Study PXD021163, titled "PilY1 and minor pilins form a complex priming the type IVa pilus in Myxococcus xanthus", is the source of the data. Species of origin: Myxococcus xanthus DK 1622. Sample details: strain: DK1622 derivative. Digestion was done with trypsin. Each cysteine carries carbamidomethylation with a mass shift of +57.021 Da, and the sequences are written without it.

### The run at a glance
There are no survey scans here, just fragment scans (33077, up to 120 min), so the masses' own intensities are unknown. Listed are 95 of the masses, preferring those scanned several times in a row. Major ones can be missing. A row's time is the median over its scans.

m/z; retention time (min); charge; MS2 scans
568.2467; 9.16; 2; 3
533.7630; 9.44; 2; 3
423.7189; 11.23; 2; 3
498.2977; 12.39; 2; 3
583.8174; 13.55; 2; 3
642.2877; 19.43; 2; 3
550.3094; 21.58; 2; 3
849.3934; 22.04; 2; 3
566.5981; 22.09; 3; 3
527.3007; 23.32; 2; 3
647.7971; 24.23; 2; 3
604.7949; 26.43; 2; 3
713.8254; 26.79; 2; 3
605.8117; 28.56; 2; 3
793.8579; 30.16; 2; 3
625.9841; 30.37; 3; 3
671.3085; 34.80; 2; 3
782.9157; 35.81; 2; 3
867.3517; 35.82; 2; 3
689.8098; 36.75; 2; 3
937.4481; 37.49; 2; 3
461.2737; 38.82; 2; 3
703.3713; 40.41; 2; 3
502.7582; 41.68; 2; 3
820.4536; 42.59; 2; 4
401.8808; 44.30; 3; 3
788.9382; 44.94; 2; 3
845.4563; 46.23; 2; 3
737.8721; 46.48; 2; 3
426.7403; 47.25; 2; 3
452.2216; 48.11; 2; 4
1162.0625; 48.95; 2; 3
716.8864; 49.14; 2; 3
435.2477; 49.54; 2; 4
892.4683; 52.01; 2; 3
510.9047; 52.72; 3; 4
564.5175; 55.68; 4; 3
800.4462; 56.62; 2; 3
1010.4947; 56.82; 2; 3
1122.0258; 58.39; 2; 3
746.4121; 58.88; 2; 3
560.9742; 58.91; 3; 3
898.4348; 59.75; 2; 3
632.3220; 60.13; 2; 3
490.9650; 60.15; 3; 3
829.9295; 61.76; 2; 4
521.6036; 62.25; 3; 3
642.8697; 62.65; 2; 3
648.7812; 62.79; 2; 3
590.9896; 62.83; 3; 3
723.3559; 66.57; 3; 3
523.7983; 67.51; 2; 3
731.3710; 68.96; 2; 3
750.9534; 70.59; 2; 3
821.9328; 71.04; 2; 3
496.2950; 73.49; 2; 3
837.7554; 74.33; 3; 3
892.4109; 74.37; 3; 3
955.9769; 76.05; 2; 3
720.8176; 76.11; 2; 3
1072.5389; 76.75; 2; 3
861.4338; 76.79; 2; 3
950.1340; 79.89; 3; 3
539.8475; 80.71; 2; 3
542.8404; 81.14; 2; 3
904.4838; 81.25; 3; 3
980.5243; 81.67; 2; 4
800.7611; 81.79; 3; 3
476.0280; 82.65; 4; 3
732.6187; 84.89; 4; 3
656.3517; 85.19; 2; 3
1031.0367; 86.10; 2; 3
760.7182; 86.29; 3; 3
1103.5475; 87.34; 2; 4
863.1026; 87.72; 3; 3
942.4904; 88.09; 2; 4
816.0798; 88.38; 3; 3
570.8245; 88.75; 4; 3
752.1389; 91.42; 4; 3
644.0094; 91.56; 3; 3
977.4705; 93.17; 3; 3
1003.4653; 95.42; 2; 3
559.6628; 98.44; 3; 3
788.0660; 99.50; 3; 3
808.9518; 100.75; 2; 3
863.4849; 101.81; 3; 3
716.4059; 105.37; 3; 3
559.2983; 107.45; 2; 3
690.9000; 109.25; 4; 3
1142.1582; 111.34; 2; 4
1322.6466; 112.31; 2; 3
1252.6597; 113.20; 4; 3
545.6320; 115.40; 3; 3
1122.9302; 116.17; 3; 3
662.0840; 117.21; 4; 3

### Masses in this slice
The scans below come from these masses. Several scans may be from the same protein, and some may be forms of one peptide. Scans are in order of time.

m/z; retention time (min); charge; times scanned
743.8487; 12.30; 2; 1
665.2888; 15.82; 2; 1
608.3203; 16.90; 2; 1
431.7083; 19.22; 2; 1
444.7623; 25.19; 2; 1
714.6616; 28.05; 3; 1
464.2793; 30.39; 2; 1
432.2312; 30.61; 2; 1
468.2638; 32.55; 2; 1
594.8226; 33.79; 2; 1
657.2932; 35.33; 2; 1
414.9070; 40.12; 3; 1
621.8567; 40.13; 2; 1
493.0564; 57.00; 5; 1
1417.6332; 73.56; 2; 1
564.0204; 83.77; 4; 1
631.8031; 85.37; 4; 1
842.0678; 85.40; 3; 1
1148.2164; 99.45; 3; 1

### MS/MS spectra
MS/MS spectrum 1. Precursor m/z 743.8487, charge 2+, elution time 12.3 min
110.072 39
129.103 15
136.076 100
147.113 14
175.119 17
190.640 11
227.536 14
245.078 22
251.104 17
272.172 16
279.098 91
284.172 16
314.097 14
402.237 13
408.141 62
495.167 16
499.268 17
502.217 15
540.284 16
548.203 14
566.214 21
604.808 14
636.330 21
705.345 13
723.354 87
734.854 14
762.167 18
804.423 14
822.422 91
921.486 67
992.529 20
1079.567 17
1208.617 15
Peak annotations: 147.113 is y1, 284.172 is y2, 499.268 is y4, 636.330 is y5, 723.354 is y6, 822.422 is y7, 921.486 is y8, 992.529 is y9, 1079.567 is y10, 540.284 is y10++, 1208.617 is y11, 604.808 is y11++, 279.098 is b2, 408.141 is b3, 495.167 is b4, 566.214 is b5, 129.103 is y1-H2O, 705.345 is y6-H2O, 804.423 is y7-H2O, 548.203 is b5-H2O, 251.104 is a2, 734.854 is p-H2O++, 245.078 is internal DE, 110.072 is immonium H, 136.076 is immonium Y
Proposed peptide: YDESAVVSHSQHK - 99%

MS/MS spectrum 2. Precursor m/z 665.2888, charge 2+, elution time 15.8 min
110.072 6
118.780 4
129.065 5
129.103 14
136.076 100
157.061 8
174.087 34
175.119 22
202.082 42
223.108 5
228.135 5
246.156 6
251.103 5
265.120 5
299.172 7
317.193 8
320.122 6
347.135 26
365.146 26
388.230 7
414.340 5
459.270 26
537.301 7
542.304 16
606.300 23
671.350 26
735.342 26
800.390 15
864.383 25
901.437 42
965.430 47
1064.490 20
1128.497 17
Peak annotations: 175.119 is y1, 246.156 is y2, 317.193 is y3, 388.230 is y4, 459.270 is y5, 606.300 is y6, 735.342 is y7, 864.383 is y8, 965.430 is y9, 1128.497 is y10, 202.082 is b2, 365.146 is b3, 542.304 is y6-CH4SO, 671.350 is y7-CH4SO, 800.390 is y8-CH4SO, 901.437 is y9-CH4SO, 347.135 is b3-H2O, 174.087 is a2, 223.108 is internal SY-CO, 251.103 is internal SY, 265.120 is internal YT, 136.076 is immonium Y
Proposed peptide: NSYTEEM(ox)AAAAR - 99%

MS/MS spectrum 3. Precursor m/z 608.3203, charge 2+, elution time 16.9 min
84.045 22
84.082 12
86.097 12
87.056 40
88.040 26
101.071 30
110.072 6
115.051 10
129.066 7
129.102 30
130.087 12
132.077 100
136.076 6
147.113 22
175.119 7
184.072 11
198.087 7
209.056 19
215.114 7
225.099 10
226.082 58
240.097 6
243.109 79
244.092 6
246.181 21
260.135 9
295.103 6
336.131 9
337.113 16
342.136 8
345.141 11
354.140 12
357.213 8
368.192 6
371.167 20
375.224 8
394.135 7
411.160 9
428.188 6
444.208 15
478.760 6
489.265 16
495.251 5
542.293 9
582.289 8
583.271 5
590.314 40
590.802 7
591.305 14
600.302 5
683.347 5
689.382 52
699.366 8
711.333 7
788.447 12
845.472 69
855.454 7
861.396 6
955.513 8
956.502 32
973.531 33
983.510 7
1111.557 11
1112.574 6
Peak annotations: 147.113 is y1, 246.181 is y2, 375.224 is y3, 489.265 is y4, 590.314 is y5, 689.382 is y6, 788.447 is y7, 845.472 is y8, 973.531 is y9, 243.109 is b2, 371.167 is b3, 428.188 is b4, 129.102 is y1-H2O, 130.087 is y1-NH3, 357.213 is y3-H2O, 955.513 is y9-H2O, 956.502 is y9-NH3, 478.760 is y9-NH3++, 542.293 is y10-H2O++, 225.099 is b2-H2O, 226.082 is b2-NH3, 354.140 is b3-NH3, 411.160 is b4-NH3, 87.056 is a1, 215.114 is a2, 244.092 is internal NE, 345.141 is internal TNE, 444.208 is internal VTNE, 84.045 is immonium E-H2O, 84.082 is immonium K-NH3, 101.071 is immonium Q
Proposed peptide: NQQGVVTNEVK - 99%

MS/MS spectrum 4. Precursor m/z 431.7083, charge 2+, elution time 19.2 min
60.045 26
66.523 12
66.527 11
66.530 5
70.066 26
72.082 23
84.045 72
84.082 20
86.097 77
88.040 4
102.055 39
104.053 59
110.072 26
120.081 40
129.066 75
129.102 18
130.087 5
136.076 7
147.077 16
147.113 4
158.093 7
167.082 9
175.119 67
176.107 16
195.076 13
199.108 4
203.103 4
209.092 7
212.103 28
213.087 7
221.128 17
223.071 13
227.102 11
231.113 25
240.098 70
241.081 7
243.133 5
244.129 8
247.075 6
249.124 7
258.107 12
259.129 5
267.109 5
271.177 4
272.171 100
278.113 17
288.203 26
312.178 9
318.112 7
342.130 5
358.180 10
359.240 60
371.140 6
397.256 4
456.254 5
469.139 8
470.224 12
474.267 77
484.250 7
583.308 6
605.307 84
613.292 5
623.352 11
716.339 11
Peak annotations: 175.119 is y1, 288.203 is y2, 359.240 is y3, 474.267 is y4, 605.307 is y5, 258.107 is b2, 158.093 is y1-NH3, 271.177 is y2-NH3, 456.254 is y4-H2O, 716.339 is y6-NH3, 358.180 is y6-H2O++, 240.098 is b2-H2O, 241.081 is b2-NH3, 371.140 is b3-H2O, 102.055 is a1, 247.075 is internal MD, 318.112 is internal MDA, 84.045 is immonium E-H2O, 86.097 is immonium L/I, 88.040 is immonium D, 104.053 is immonium M
Proposed peptide: EQMDALR - 99%

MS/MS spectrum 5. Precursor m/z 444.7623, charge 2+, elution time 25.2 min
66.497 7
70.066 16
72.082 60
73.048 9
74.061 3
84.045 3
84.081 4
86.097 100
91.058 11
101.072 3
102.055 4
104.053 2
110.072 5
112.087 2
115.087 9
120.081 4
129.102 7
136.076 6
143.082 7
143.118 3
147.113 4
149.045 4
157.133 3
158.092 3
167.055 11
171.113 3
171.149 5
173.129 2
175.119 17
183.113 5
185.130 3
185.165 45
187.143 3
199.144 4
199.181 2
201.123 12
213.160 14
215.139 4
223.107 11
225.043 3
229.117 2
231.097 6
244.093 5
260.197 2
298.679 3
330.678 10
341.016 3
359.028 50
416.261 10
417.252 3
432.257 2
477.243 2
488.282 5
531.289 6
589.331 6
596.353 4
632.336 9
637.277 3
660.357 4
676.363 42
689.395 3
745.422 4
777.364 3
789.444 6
Peak annotations: 175.119 is y1, 488.282 is y4, 589.331 is y5, 676.363 is y6, 789.444 is y7, 213.160 is b2, 158.092 is y1-NH3, 185.165 is a2, 157.133 is internal AI-CO, 173.129 is internal LS-CO, 183.113 is internal LS-H2O, 185.130 is internal AI, 201.123 is internal LS, 72.082 is immonium V, 74.061 is immonium T, 84.045 is immonium E-H2O, 86.097 is immonium L/I, 102.055 is immonium E, 112.087 is immonium R-NH3
Proposed peptide: VLSTAIER - 99%
Probable co-eluting peptide: AALTDGAIR, 2+, precursor 444.25. Ions: 143.082 is b2, 416.261 is y4, 531.289 is y5, 632.336 is y6, 745.422 is y7

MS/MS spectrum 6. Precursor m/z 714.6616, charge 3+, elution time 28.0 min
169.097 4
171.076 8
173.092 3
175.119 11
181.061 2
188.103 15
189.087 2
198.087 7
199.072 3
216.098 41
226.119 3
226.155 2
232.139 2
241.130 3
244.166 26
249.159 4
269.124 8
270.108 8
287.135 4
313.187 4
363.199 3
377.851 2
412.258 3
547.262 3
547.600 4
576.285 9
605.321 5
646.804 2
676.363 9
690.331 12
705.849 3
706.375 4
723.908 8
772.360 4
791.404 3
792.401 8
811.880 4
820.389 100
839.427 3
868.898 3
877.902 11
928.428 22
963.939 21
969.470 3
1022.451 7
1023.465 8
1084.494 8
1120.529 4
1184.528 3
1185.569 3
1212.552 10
Peak annotations: 175.119 is y1, 690.331 is y6, 820.389 is y15++, 877.902 is y16++, 928.428 is y17++, 963.939 is y18++, 216.098 is b2, 287.135 is b3, 811.880 is y15-NH3++, 868.898 is y16-H2O++, 198.087 is b2-H2O, 199.072 is b2-NH3, 269.124 is b3-H2O, 270.108 is b3-NH3, 188.103 is a2, 173.092 is internal TA
Proposed peptide: NTATDPYSGGRNFAGHYSAR - 90%
Probable co-eluting peptide: SQQDEYALESTR, 2+, precursor 713.82. Ions: 363.199 is y3, 605.321 is y5, 676.363 is y6, 839.427 is y7

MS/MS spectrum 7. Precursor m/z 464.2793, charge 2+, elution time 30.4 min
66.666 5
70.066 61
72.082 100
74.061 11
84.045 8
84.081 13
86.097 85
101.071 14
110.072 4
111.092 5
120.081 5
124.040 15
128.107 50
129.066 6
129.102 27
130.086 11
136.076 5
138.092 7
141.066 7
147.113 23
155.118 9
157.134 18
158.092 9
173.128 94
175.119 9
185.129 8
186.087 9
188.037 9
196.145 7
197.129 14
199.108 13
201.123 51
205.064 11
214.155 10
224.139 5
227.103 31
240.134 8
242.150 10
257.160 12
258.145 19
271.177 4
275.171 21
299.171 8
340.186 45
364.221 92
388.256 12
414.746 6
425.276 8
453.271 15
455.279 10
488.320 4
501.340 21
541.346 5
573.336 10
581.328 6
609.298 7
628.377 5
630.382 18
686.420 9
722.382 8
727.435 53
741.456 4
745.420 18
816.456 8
Peak annotations: 147.113 is y1, 275.171 is y2, 388.256 is y3, 501.340 is y4, 630.382 is y5, 727.435 is y6, 364.221 is y6++, 414.746 is y7++, 201.123 is b2, 129.102 is y1-H2O, 130.086 is y1-NH3, 257.160 is y2-H2O, 258.145 is y2-NH3, 173.128 is a2, 455.279 is p-H2O++, 199.108 is internal TP, 214.155 is internal IQ-CO, 227.103 is internal PE, 242.150 is internal IQ, 340.186 is internal PEL, 453.271 is internal PELI, 581.328 is internal PELIQ, 70.066 is immonium P, 72.082 is immonium V, 74.061 is immonium T, 84.045 is immonium E-H2O, 84.081 is immonium K-NH3, 86.097 is immonium L/I, 101.071 is immonium Q
Proposed peptide: VTPELIQK - 99%

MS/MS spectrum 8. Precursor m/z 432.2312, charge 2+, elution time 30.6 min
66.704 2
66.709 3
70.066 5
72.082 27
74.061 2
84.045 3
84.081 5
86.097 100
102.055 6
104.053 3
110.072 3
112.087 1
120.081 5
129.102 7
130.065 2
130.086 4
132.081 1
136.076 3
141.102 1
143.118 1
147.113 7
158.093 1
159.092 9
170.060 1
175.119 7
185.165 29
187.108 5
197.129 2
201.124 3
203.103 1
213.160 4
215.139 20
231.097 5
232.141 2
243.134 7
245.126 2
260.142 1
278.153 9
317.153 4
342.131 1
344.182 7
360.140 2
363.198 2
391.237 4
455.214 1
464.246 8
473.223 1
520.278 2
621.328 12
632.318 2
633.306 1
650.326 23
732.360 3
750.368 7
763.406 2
Peak annotations: 147.113 is y1, 278.153 is y2, 391.237 is y3, 520.278 is y4, 621.328 is y5, 750.368 is y6, 243.134 is b2, 344.182 is b3, 473.223 is b4, 129.102 is y1-H2O, 130.086 is y1-NH3, 260.142 is y2-H2O, 732.360 is y6-H2O, 455.214 is b4-H2O, 215.139 is a2, 203.103 is internal ET-CO, 231.097 is internal ET, 342.131 is internal ETE-H2O, 360.140 is internal ETE, 74.061 is immonium T, 84.045 is immonium E-H2O, 84.081 is immonium K-NH3, 86.097 is immonium L/I, 102.055 is immonium E, 104.053 is immonium M
Proposed peptide: LETELMK - 99%
Probable co-eluting peptide: VIWTTSR, 2+, precursor 431.74. Ions: 175.119 is y1, 213.160 is b2, 363.198 is y3, 464.246 is y4, 650.326 is y5, 763.406 is y6

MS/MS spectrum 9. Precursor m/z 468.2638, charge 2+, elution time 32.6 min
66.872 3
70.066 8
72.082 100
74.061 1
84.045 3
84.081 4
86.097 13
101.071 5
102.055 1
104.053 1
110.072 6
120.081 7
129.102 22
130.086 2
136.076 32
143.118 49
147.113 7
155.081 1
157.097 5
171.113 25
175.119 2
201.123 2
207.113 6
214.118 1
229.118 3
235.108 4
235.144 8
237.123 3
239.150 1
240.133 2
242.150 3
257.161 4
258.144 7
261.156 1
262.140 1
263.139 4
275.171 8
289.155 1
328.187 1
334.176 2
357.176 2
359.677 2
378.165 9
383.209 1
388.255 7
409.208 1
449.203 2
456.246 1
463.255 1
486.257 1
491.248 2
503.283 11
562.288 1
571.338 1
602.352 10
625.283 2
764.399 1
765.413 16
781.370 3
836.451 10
Peak annotations: 147.113 is y1, 275.171 is y2, 388.255 is y3, 503.283 is y4, 602.352 is y5, 765.413 is y6, 383.209 is y6++, 836.451 is y7, 171.113 is b2, 334.176 is b3, 129.102 is y1-H2O, 130.086 is y1-NH3, 257.161 is y2-H2O, 258.144 is y2-NH3, 486.257 is y4-NH3, 143.118 is a2, 201.123 is internal DL-CO, 207.113 is internal AY-CO, 229.118 is internal DL, 235.108 is internal AY, 235.144 is internal YV-CO, 242.150 is internal LQ, 263.139 is internal YV, 328.187 is internal VDL, 357.176 is internal DLQ, 378.165 is internal YVD, 449.203 is internal AYVD, 456.246 is internal VDLQ, 491.248 is internal YVDL, 72.082 is immonium V, 84.045 is immonium Q-NH3, 84.081 is immonium K-NH3, 86.097 is immonium L/I, 101.071 is immonium Q, 136.076 is immonium Y
Proposed peptide: VAYVDLQK - 99%
Probable co-eluting peptide: GVGVTDFDK, 2+, precursor 469.24. Ions: 157.097 is b2, 214.118 is b3, 262.140 is y2, 409.208 is y3, 625.283 is y5, 781.370 is y7

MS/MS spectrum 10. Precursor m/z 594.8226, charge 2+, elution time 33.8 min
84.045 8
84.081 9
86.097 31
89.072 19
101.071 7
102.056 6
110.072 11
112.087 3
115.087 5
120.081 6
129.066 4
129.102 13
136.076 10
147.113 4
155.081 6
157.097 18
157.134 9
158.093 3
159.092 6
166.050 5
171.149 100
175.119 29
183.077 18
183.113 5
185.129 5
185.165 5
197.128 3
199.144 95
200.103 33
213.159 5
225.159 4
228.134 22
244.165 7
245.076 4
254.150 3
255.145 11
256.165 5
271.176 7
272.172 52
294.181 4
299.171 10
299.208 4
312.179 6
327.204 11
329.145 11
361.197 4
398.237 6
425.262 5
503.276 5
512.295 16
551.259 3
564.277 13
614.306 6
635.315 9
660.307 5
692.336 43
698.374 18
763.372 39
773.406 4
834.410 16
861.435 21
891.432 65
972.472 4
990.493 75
Peak annotations: 175.119 is y1, 272.172 is y2, 564.277 is y4, 635.315 is y5, 692.336 is y6, 763.372 is y7, 834.410 is y8, 891.432 is y9, 990.493 is y10, 199.144 is b2, 158.093 is y1-NH3, 255.145 is y2-NH3, 171.149 is a2, 101.071 is internal GA-CO, 129.066 is internal GA, 129.102 is internal VG-CO, 157.097 is internal VG, 228.134 is internal VGA, 256.165 is internal VVG, 299.171 is internal VGAA, 327.204 is internal VVGA, 84.045 is immonium E-H2O, 102.056 is immonium E, 112.087 is immonium R-NH3, 136.076 is immonium Y
Proposed peptide: VVVGAAGAYEPR - 99%
Probable co-eluting peptide: AQEYWSIHR, 2+, precursor 595.29. Ions: 200.103 is b2, 312.179 is y2, 329.145 is b3, 425.262 is y3, 512.295 is y4, 698.374 is y5, 861.435 is y6

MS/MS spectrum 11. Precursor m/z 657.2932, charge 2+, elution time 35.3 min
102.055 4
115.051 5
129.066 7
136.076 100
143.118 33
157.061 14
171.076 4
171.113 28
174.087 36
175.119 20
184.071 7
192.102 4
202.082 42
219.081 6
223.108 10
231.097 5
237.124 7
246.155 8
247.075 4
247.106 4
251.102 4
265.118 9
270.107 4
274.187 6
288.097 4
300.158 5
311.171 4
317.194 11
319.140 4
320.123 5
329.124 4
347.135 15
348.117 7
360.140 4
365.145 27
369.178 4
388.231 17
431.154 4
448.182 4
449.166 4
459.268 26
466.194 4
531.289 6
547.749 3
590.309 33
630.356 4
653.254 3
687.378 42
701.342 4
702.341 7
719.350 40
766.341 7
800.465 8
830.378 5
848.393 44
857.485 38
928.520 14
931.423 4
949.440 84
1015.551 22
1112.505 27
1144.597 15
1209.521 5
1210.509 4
Compared with scan 2, the neutral mass is about 15.99 Da lighter. Recurring here: scan 2's b2, b3, y1, y2, y3, y4 and y5. Moved by the same mass: that scan's y6 to 590.309, y7 to 719.350, y8 to 848.393, y9 to 949.440, y10 to 1112.505.
Peak annotations: 175.119 is y1, 246.155 is y2, 317.194 is y3, 388.231 is y4, 459.268 is y5, 590.309 is y6, 719.350 is y7, 848.393 is y8, 949.440 is y9, 1112.505 is y10, 202.082 is b2, 365.145 is b3, 466.194 is b4, 701.342 is y7-H2O, 830.378 is y8-H2O, 931.423 is y9-H2O, 547.749 is y10-H2O++, 184.071 is b2-H2O, 347.135 is b3-H2O, 348.117 is b3-NH3, 448.182 is b4-H2O, 449.166 is b4-NH3, 174.087 is a2, 223.108 is internal SY-CO, 231.097 is internal TE, 237.124 is internal YT-CO, 247.106 is internal YT-H2O, 251.102 is internal SY, 265.118 is internal YT, 360.140 is internal TEE, 102.055 is immonium E, 136.076 is immonium Y
Proposed peptide: NSYTEEMAAAAR - 99%
Probable co-eluting peptide: AVESAGIGVQEVR, 2+, precursor 657.85. Ions: 171.113 is b2, 274.187 is y2, 300.158 is b3, 531.289 is y4, 630.356 is y5, 687.378 is y6, 800.465 is y7, 857.485 is y8, 928.520 is y9, 1015.551 is y10, 1144.597 is y11

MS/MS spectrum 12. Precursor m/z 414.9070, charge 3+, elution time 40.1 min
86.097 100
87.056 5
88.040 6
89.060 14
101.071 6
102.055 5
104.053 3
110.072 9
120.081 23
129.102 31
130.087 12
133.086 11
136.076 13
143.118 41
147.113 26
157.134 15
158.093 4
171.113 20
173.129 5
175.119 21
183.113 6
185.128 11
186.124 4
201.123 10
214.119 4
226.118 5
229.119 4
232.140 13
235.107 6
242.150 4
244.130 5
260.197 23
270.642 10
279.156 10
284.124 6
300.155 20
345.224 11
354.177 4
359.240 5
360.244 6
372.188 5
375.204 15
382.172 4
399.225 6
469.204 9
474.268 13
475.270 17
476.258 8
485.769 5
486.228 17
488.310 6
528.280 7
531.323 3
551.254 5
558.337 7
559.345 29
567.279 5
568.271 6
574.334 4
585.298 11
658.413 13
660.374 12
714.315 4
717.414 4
Peak annotations: 147.113 is y1, 260.197 is y2, 488.310 is y4, 559.345 is y5, 658.413 is y6, 244.130 is b2, 372.188 is b3, 486.228 is b4, 585.298 is b5, 129.102 is y1-H2O, 130.087 is y1-NH3, 226.118 is b2-H2O, 354.177 is b3-H2O, 469.204 is b4-NH3, 235.107 is b4-NH3++, 568.271 is b5-NH3, 88.040 is a1, 300.155 is internal ALD, 399.225 is internal VALD, 86.097 is immonium L/I, 87.056 is immonium N, 101.071 is immonium Q
Proposed peptide: DKQNVVALDIK - 99%

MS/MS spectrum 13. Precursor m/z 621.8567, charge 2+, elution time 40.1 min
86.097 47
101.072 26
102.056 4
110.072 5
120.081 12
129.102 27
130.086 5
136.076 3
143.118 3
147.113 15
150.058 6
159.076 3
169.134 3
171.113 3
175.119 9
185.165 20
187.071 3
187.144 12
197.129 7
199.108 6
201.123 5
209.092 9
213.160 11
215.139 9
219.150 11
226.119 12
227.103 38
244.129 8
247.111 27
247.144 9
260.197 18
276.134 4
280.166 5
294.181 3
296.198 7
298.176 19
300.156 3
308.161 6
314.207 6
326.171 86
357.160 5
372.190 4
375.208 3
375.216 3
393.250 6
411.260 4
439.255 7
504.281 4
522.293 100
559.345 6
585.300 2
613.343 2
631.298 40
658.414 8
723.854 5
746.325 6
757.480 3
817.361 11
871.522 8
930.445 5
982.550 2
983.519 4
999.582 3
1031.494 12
Same neutral mass as scan 12, at another charge and at about the same time. Recurring here: that scan's b2, b3, b5, y1, y2, y5 and y6.
Peak annotations: 147.113 is y1, 260.197 is y2, 559.345 is y5, 658.414 is y6, 757.480 is y7, 871.522 is y8, 999.582 is y9, 244.129 is b2, 372.190 is b3, 585.300 is b5, 983.519 is b9, 129.102 is y1-H2O, 130.086 is y1-NH3, 982.550 is y9-NH3, 226.119 is b2-H2O, 227.103 is b2-NH3, 613.343 is p-NH3++, 300.156 is internal ALD, 86.097 is immonium L/I, 101.072 is immonium Q
Proposed peptide: DKQNVVALDIK - 99%
Probable co-eluting peptide: LVTLADPCQAR, 2+, precursor 622.33. Ions: 175.119 is y1, 213.160 is b2, 314.207 is b3, 631.298 is y5, 746.325 is y6, 817.361 is y7, 930.445 is y8, 1031.494 is y9

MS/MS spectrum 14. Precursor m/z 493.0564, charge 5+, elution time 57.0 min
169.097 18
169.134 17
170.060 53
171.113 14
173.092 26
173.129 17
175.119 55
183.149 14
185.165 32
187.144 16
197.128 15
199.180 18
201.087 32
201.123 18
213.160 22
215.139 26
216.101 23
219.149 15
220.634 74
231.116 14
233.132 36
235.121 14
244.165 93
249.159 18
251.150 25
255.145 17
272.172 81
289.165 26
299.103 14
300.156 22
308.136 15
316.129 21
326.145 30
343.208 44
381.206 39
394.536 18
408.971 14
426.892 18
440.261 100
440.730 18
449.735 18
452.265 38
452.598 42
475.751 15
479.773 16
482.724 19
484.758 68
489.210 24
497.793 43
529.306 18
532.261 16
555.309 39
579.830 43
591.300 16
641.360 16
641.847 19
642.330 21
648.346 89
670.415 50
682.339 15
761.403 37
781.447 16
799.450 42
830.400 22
Peak annotations: 175.119 is y1, 272.172 is y2, 343.208 is y3, 440.261 is y4, 220.634 is y4++, 289.165 is y5++, 761.403 is y7, 381.206 is y7++, 449.735 is y8++, 300.156 is y8+++, 591.300 is y10++, 394.536 is y10+++, 326.145 is b3, 489.210 is b4, 830.400 is b7, 255.145 is y2-NH3, 440.730 is y8-H2O++, 308.136 is b3-H2O
Proposed peptide: STHYLLDLHVTPWHPSHPAPR - 99%

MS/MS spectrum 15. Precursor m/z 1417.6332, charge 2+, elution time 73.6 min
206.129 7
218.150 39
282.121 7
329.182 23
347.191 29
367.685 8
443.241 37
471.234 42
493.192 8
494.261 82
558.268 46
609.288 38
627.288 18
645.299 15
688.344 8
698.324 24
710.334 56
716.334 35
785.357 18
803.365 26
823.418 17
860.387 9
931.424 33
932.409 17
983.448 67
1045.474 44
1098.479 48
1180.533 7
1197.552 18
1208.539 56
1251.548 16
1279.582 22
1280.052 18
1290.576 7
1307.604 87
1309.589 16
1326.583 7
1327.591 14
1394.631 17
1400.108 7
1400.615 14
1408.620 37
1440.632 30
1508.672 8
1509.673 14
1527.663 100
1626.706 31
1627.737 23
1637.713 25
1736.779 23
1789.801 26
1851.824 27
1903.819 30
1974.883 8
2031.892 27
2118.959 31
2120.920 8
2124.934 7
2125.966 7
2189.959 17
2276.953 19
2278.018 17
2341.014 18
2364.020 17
Peak annotations: 218.150 is y2, 347.191 is y3, 494.261 is y4, 609.288 is y5, 710.334 is y6, 823.418 is y7, 983.448 is y8, 1098.479 is y9, 1197.552 is y10, 1326.583 is y11, 1440.632 is y12, 1527.663 is y13, 1626.706 is y14, 1789.801 is y15, 1903.819 is y16, 1974.883 is y17, 2031.892 is y18, 2189.959 is y20, 2364.020 is y22, 471.234 is b4, 558.268 is b5, 645.299 is b6, 716.334 is b7, 803.365 is b8, 860.387 is b9, 931.424 is b10, 1045.474 is b11, 1208.539 is b12, 1307.604 is b13, 1394.631 is b14, 1508.672 is b15, 1637.713 is b16, 1736.779 is b17, 1851.824 is b18, 2124.934 is b20, 2341.014 is b22, 329.182 is y3-H2O, 1180.533 is y10-NH3, 1509.673 is y13-H2O, 627.288 is b6-H2O, 698.324 is b7-H2O, 785.357 is b8-H2O, 1290.576 is b13-NH3, 443.241 is a4, 688.344 is a7, 1408.620 is p-H2O++, 282.121 is internal GHS, 493.192 is internal TDFE
Proposed peptide: LYGHSSASGANYVSNEVDCLTDFEAK - 99%

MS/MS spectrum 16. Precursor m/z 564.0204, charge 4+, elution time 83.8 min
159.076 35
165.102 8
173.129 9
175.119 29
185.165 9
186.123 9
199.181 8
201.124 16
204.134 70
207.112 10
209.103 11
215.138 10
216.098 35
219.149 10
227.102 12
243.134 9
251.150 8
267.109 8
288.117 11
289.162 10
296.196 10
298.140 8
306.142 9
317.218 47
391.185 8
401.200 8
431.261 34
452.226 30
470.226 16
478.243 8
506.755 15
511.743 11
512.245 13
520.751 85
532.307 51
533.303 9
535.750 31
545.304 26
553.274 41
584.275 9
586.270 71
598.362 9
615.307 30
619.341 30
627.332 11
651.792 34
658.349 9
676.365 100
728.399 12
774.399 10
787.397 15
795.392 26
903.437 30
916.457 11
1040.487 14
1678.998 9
Peak annotations: 204.134 is y2, 317.218 is y3, 431.261 is y4, 532.307 is y5, 619.341 is y6, 676.365 is y7, 159.076 is b2, 306.142 is b3, 627.332 is b6, 774.399 is b7, 903.437 is b8, 452.226 is b8++, 1040.487 is b9, 520.751 is b9++, 586.270 is b10++, 391.185 is b10+++, 651.792 is b11++, 186.123 is y2-H2O, 658.349 is y7-H2O, 787.397 is y8-NH3, 511.743 is b9-H2O++, 209.103 is internal AH, 216.098 is internal TN, 251.150 is internal HL, 267.109 is internal EH, 512.245 is b9-H2O++ M+1
Proposed peptide: TGFAHLFEHMMFQGSTNLGK - 99%

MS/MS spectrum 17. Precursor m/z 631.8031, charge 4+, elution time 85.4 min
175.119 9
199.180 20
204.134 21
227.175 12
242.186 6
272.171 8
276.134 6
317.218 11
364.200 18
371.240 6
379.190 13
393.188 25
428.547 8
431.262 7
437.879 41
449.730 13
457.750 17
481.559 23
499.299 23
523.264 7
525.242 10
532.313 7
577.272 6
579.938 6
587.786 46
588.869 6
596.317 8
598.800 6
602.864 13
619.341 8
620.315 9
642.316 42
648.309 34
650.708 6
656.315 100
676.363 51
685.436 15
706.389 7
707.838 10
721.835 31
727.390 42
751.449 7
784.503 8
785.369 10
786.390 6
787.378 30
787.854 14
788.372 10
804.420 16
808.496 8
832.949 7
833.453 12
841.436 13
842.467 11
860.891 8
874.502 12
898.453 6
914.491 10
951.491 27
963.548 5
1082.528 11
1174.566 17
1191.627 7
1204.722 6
Compared with scan 16, this peptide measures about 271.13 Da heavier. Recurring here: that scan's y2, y3, y4, y5, y6 and y7. Shifted by that mass, divided by the ion's charge: that scan's b3 to 577.272 (b5 here), b6 to 898.453 (b8 here), b8 to 1174.566 (b10 here), b8++ to 587.786 (b10++ here), b9++ to 656.315 (b11++ here).
Peak annotations: 204.134 is y2, 317.218 is y3, 431.262 is y4, 532.313 is y5, 619.341 is y6, 676.363 is y7, 804.420 is y8, 951.491 is y9, 1082.528 is y10, 577.272 is b5, 648.309 is b6, 785.369 is b7, 393.188 is b7++, 898.453 is b8, 449.730 is b8++, 523.264 is b9++, 1174.566 is b10, 587.786 is b10++, 656.315 is b11++, 437.879 is b11+++, 721.835 is b12++, 481.559 is b12+++, 525.242 is b13+++, 860.891 is b14++, 620.315 is a6, 276.134 is internal FQ
Proposed peptide: DRTGFAHLFEHMMFQGSTNLGK - 99%

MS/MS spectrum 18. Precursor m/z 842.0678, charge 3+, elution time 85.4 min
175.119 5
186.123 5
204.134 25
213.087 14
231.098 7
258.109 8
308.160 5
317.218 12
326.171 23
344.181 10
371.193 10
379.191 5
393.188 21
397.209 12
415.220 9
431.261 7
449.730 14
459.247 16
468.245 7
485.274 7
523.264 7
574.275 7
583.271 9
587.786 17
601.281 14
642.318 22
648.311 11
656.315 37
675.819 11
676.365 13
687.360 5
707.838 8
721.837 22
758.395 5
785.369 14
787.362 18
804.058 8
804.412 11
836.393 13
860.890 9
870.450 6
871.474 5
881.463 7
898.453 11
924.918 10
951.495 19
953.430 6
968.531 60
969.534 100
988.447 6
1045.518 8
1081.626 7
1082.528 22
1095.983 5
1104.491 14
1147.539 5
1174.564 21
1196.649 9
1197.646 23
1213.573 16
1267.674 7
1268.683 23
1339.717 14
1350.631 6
The same neutral mass as scan 17, in a different charge state and at about the same time. Shared peaks include that scan's b12++, b14++, y2, y3, y4, y7, y9 and y10.
Peak annotations: 204.134 is y2, 317.218 is y3, 431.261 is y4, 676.365 is y7, 951.495 is y9, 1082.528 is y10, 1213.573 is y11, 1350.631 is y12, 675.819 is y12++, 648.311 is b6, 785.369 is b7, 393.188 is b7++, 898.453 is b8, 449.730 is b8++, 1045.518 is b9, 523.264 is b9++, 1174.564 is b10, 587.786 is b10++, 656.315 is b11++, 721.837 is b12++, 787.362 is b13++, 860.890 is b14++, 924.918 is b15++, 953.430 is b16++, 1104.491 is b19++, 186.123 is y2-H2O, 1095.983 is b19-NH3++, 836.393 is p-NH3+++
Proposed peptide: DRTGFAHLFEHMMFQGSTNLGK - 99%
Probable co-eluting peptide: ETLAADIPLAIDHFR, 2+, precursor 841.45. Ions: 175.119 is y1, 231.098 is b2, 344.181 is b3, 415.220 is b4, 459.247 is y3, 574.275 is y4, 601.281 is b6, 687.360 is y5, 758.395 is y6, 871.474 is y7, 968.531 is y8, 1196.649 is y10, 1267.674 is y11

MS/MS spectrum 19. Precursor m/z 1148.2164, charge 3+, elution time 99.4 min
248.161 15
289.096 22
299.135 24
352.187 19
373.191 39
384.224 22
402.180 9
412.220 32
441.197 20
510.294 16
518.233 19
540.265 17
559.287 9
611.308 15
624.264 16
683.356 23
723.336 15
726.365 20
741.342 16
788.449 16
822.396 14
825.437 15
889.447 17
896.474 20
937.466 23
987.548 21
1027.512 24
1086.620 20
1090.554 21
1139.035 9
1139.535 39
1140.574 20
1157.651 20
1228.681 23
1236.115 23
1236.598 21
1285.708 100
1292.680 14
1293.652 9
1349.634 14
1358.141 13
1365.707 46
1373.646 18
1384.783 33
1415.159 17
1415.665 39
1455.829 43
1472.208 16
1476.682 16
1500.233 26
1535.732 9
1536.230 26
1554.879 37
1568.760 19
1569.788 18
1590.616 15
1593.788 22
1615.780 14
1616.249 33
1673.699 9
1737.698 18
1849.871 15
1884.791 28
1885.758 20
Peak annotations: 248.161 is y2, 510.294 is y4, 726.365 is y6, 825.437 is y7, 896.474 is y8, 1027.512 is y9, 1365.707 is y12, 683.356 is y12++, 1593.788 is y14, 1090.554 is y19++, 1236.115 is y21++, 1415.159 is y24++, 1500.233 is y26++, 1535.732 is y27++, 1615.780 is y28++, 373.191 is b3, 1476.682 is b13, 1849.871 is b16, 289.096 is internal CAG, 402.180 is internal ICAG, 1415.665 is y24++ M+1, 1536.230 is y27++ M+1
Proposed peptide: VICAGLDQDYQGRPFEPMPQLMAVSEYVTK - 99%
Probable co-eluting peptide: SPNIFFEDVM(ox)AQDDDFFDK, 2+, precursor 1148.49. Ions: 299.135 is b3, 412.220 is b4, 559.287 is b5, 1737.698 is y14

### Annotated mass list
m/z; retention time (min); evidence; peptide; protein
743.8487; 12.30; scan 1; YDESAVVSHSQHK; tdk
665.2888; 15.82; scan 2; NSYTEEM(ox)AAAAR; 2-oxoisovalerate dehydrogenase subunit alpha (Q1D3P1)
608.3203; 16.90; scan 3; NQQGVVTNEVK; Peptidase, M16 (Pitrilysin) family (Q1DBU8)
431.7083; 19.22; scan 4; EQMDALR; 2-oxoisovalerate dehydrogenase subunit alpha (Q1D3P1)
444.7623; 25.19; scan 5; VLSTAIER; tdk
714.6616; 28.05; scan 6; NTATDPYSGGRNFAGHYSAR; 2-oxoisovalerate dehydrogenase subunit alpha (Q1D3P1)
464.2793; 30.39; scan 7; VTPELIQK; Peptidase, M16 (Pitrilysin) family (Q1DBU8)
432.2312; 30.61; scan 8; LETELMK; Peptidase, M16 (Pitrilysin) family (Q1DBU8)
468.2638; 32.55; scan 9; VAYVDLQK; Outer membrane protein, OmpH family (Q1D384)
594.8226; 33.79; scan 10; VVVGAAGAYEPR; tdk
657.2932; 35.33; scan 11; NSYTEEMAAAAR; 2-oxoisovalerate dehydrogenase subunit alpha (Q1D3P1)
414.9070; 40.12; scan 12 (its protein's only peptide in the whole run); DKQNVVALDIK; mbhA (rests on one peptide)
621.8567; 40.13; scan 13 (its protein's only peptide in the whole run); DKQNVVALDIK; mbhA (rests on one peptide)
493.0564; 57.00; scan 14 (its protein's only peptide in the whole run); STHYLLDLHVTPWHPSHPAPR; Uncharacterized protein (Q1DFR8) (rests on one peptide)
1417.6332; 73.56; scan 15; LYGHSSASGANYVSNEVDCLTDFEAK; 2-oxoisovalerate dehydrogenase subunit alpha (Q1D3P1)
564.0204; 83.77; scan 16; TGFAHLFEHMMFQGSTNLGK; Peptidase, M16 (Pitrilysin) family (Q1DBU8)
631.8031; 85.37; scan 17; DRTGFAHLFEHMMFQGSTNLGK; Peptidase, M16 (Pitrilysin) family (Q1DBU8)
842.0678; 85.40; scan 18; DRTGFAHLFEHMMFQGSTNLGK; Peptidase, M16 (Pitrilysin) family (Q1DBU8)
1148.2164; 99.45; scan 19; VICAGLDQDYQGRPFEPMPQLMAVSEYVTK; tdk

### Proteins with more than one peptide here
- Scans 1, 5, 10 and 19: 4 peptides of Thymidine kinase (tdk, Q1D297). These scans cover residues 51-71, 112-141 and 166-177 of its 199 residues.
- Scans 2, 4, 6, 11 and 15: 4 peptides of 2-oxoisovalerate dehydrogenase subunit alpha (MXAN_4564, Q1D3P1). These scans cover residues 105-124, 261-286 and 296-314 of its 336 residues.
- Scans 3, 7, 8, 16, 17 and 18: 5 peptides of Peptidase, M16 (Pitrilysin) family (MXAN_1623, Q1DBU8). These scans cover residues 87-108, 165-175 and 435-449 of its 478 residues.